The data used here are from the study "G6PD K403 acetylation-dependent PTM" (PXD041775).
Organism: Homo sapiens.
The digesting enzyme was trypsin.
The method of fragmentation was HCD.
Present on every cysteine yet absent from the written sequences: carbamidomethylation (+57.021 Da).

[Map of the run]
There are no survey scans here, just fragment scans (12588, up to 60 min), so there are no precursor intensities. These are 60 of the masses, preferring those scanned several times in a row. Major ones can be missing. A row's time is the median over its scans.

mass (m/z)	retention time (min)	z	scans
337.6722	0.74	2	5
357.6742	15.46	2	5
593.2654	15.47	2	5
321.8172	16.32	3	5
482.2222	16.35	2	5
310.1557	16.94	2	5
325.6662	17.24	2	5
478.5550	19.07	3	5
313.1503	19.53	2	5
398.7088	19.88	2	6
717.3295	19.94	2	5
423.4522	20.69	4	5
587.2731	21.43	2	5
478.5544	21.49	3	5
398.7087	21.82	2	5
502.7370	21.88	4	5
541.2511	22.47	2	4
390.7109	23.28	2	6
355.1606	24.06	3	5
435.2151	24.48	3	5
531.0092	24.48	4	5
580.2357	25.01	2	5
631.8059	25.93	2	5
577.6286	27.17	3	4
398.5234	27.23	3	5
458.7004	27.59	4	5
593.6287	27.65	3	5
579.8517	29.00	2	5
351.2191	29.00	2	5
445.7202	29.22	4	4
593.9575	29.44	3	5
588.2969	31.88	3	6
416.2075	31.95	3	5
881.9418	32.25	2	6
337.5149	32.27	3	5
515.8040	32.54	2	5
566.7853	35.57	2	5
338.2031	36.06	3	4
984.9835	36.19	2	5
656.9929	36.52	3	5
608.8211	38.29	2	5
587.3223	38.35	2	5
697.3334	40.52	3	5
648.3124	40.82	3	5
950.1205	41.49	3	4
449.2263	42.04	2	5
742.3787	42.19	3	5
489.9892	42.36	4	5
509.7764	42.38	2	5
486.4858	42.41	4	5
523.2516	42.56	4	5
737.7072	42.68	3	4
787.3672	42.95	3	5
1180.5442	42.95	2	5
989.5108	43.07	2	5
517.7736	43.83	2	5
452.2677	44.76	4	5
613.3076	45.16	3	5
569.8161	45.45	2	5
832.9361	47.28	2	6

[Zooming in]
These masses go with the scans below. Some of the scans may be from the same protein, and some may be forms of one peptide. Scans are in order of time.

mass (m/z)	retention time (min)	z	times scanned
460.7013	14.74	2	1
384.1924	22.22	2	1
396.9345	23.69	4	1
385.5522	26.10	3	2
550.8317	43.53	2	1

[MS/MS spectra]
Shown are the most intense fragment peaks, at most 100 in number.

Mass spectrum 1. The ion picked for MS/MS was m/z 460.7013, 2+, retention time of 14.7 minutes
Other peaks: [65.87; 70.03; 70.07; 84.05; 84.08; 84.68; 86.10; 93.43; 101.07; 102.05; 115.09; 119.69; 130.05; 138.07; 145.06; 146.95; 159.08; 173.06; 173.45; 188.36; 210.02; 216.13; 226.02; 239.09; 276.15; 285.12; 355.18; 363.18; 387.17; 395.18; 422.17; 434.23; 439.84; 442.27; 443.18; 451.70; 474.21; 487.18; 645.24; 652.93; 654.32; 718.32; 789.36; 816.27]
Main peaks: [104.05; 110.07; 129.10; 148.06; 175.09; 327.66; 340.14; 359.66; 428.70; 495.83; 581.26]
Putative peptide: MAHM(ox)ASKE, 99%
Peak identities: imm E-H2O (84.05) | imm K-NH3 (84.08) | imm E (102.05) | imm M (104.05) | imm H (110.07) | y1-H2O (130.05) | y1 (148.06) | int(AS) (159.08) | a2 (175.09) | int(SK) (216.13) | y2 (276.15) | y6-CH4SO^2 (327.66) | b3 (340.14) | y6^2 (359.66) | y3 (363.18) | b7^2 (387.17) | y7^2 (395.18) | precursor-CH4SO^2 (428.70) | y4 (434.23) | precursor-H2O^2 (451.70) | b4 (487.18) | y5 (581.26) | b6 (645.24) | y6-CH4SO (654.32) | y6 (718.32) | y7 (789.36)

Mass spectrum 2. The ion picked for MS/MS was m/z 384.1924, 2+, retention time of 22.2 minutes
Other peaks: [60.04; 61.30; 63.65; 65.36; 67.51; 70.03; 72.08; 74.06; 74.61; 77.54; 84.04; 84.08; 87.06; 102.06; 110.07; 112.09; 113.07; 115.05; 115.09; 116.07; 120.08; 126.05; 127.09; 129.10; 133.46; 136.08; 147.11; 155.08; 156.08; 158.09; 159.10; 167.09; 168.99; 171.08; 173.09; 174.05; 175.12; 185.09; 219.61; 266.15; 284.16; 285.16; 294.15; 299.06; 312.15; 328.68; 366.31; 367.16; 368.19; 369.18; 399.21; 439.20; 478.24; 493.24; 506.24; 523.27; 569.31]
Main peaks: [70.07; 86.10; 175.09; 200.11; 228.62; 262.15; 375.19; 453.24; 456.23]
Putative peptide: (pyro)-QSLGHSR, 90%
Peak identities: imm S (60.04) | a1 (84.04) | imm L/I (86.10) | imm H (110.07) | imm R-NH3 (112.09) | y1-NH3 (158.09) | a2 (171.08) | y1 (175.12) | y4-H2O^2 (219.61) | y4^2 (228.62) | y2 (262.15) | a3 (284.16) | y5^2 (285.16) | b3-H2O (294.15) | b3 (312.15) | y6^2 (328.68) | precursor-H2O^2 (375.19) | y3 (399.21) | y4-NH3 (439.20) | y4 (456.23) | a5 (478.24) | b5 (506.24) | y5 (569.31)

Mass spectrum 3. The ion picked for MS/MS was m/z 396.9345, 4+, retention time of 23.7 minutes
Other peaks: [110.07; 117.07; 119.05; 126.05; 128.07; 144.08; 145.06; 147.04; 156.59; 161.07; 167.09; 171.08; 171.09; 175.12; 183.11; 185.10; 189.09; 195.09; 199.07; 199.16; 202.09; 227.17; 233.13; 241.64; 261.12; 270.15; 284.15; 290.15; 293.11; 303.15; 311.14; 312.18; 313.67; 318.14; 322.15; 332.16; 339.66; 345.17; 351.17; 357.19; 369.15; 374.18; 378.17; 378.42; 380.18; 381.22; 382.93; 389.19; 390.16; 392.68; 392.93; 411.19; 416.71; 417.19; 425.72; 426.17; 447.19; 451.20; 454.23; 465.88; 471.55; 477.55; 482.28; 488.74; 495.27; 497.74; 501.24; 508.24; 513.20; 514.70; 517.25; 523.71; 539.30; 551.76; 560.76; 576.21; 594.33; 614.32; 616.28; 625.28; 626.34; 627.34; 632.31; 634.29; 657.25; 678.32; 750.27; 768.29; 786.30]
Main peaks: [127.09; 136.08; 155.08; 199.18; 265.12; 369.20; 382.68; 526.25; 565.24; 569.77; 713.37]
Putative peptide: GPYESGSGHSSGLGHR, 99%
Peak identities: imm H (110.07) | int(SG-CO) (117.07) | a2 (127.09) | imm Y (136.08) | int(SG) (145.06) | b2 (155.08) | y2^2 (156.59) | int(GH-CO) (167.09) | y1 (175.12) | y3^2 (185.10) | int(GH) (195.09) | int(PY-CO) (233.13) | y4^2 (241.64) | int(PY) (261.12) | int(YE-CO) (265.12) | y5^2 (270.15) | y8^3 (284.15) | a3 (290.15) | int(YE) (293.11) | y9^3 (303.15) | y2 (312.18) | y6^2 (313.67) | b3 (318.14) | y10^3 (332.16) | y11^3 (351.17) | y7^2 (357.19) | int(SGHS) (369.15) | y3 (369.20) | y12^3 (380.18) | y15^4 (382.68) | y15^4+i (382.93) | int(PYE) (390.16) | precursor-NH3^4 (392.68) | precursor-NH3^4+i (392.93) | y8-H2O^2 (416.71) | y8^2 (425.72) | b4 (447.19) | y9^2 (454.23) | y14^3 (477.55) | y4 (482.28) | y10-H2O^2 (488.74) | y10^2 (497.74) | b11-H2O^2 (514.70) | y11-H2O^2 (517.25) | b11^2 (523.71) | y11^2 (526.25) | y5 (539.30) | y12-H2O^2 (560.76) | y12^2 (569.77) | y13-H2O^2 (625.28) | y13^2 (634.29) | y7 (713.37)

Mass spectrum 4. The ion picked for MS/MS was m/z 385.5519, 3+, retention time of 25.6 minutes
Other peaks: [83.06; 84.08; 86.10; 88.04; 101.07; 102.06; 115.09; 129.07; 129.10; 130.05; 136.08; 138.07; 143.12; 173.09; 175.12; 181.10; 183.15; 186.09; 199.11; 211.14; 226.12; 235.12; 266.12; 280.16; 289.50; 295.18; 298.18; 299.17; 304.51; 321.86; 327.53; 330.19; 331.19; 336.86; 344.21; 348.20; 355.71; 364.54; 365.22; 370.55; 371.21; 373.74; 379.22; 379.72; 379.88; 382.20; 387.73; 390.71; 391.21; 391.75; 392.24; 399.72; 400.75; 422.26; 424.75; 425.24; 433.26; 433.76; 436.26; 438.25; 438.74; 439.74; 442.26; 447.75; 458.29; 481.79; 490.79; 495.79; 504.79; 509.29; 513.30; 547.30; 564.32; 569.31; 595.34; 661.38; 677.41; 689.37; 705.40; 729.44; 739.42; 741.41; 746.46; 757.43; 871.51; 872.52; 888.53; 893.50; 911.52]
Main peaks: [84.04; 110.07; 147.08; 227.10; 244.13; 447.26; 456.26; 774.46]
Putative peptide: HPIKHQGLPQ, 99%
Peak identities: imm Q-NH3 (84.04) | imm K-NH3 (84.08) | imm L/I (86.10) | imm Q (101.07) | imm H (110.07) | y1-H2O (129.07) | y1-NH3 (130.05) | y1 (147.08) | int(PI-CO) (183.15) | int(QG) (186.09) | int(PI) (211.14) | y2-H2O (226.12) | y2-NH3 (227.10) | b2 (235.12) | y2 (244.13) | int(HQ) (266.12) | b5-H2O^2 (298.18) | b3-H2O (330.19) | b3 (348.20) | b6^2 (371.21) | precursor-NH3^3 (379.88) | b7-H2O^2 (390.71) | b7-NH3^2 (391.21) | b7^2 (399.72) | b8-H2O^2 (447.26) | b8-NH3^2 (447.75) | b8^2 (456.26) | b4-H2O (458.29) | b9-H2O^2 (495.79) | b9^2 (504.79) | y9^2 (509.29) | b5-H2O (595.34) | int(PIKHQG) (661.38) | b6 (741.41) | b8-H2O (893.50) | b8 (911.52)

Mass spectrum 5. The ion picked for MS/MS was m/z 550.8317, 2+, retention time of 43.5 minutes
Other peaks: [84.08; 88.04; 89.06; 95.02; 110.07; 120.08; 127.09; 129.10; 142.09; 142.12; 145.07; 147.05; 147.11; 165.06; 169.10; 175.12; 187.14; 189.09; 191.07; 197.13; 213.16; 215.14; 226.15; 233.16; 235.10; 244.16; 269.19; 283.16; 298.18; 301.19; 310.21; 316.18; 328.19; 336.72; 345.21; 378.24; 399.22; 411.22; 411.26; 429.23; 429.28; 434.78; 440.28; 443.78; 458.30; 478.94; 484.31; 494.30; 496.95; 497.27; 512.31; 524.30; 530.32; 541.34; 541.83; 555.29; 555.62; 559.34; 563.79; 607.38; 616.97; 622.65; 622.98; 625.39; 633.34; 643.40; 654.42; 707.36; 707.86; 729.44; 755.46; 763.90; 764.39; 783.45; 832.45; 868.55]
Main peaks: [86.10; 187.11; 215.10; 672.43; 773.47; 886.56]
Putative peptide: DVLTITLTPK, 99%
Peak identities: imm K-NH3 (84.08) | imm L/I (86.10) | a1 (88.04) | y1-H2O (129.10) | y1 (147.11) | a2 (187.11) | int(LT-CO) (187.14) | int(LT-H2O) (197.13) | int(VL) (213.16) | b2 (215.10) | int(LT) (215.14) | y2-H2O (226.15) | y2 (244.16) | int(TIT-H2O) (298.18) | int(TIT) (316.18) | b3 (328.19) | y6^2 (336.72) | y3 (345.21) | y7-H2O^2 (378.24) | b4 (429.23) | y8-H2O^2 (434.78) | y4-H2O (440.28) | y8^2 (443.78) | y4 (458.30) | y9-H2O^2 (484.31) | y5-H2O (541.34) | precursor-H2O^2 (541.83) | y5 (559.34) | y6-H2O (654.42) | y6 (672.43) | y7-H2O (755.46) | y7 (773.47) | y8-H2O (868.55) | y8 (886.56)

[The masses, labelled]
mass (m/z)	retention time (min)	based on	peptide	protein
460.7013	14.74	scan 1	MAHM(ox)ASKE	GAPDH
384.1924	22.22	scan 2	(pyro)-QSLGHSR	HRNR, a contaminant
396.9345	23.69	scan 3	GPYESGSGHSSGLGHR	HRNR, a contaminant
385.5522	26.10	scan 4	HPIKHQGLPQ	CSN1S1 of Bos taurus, a contaminant
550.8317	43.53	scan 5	DVLTITLTPK	-

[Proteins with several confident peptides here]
- Scans 2 and 3: 2 peptides of Hornerin (HRNR, Q86YZ3), a common contaminant. These scans cover residues 526-532 and 1038-1053 of its 2850 residues.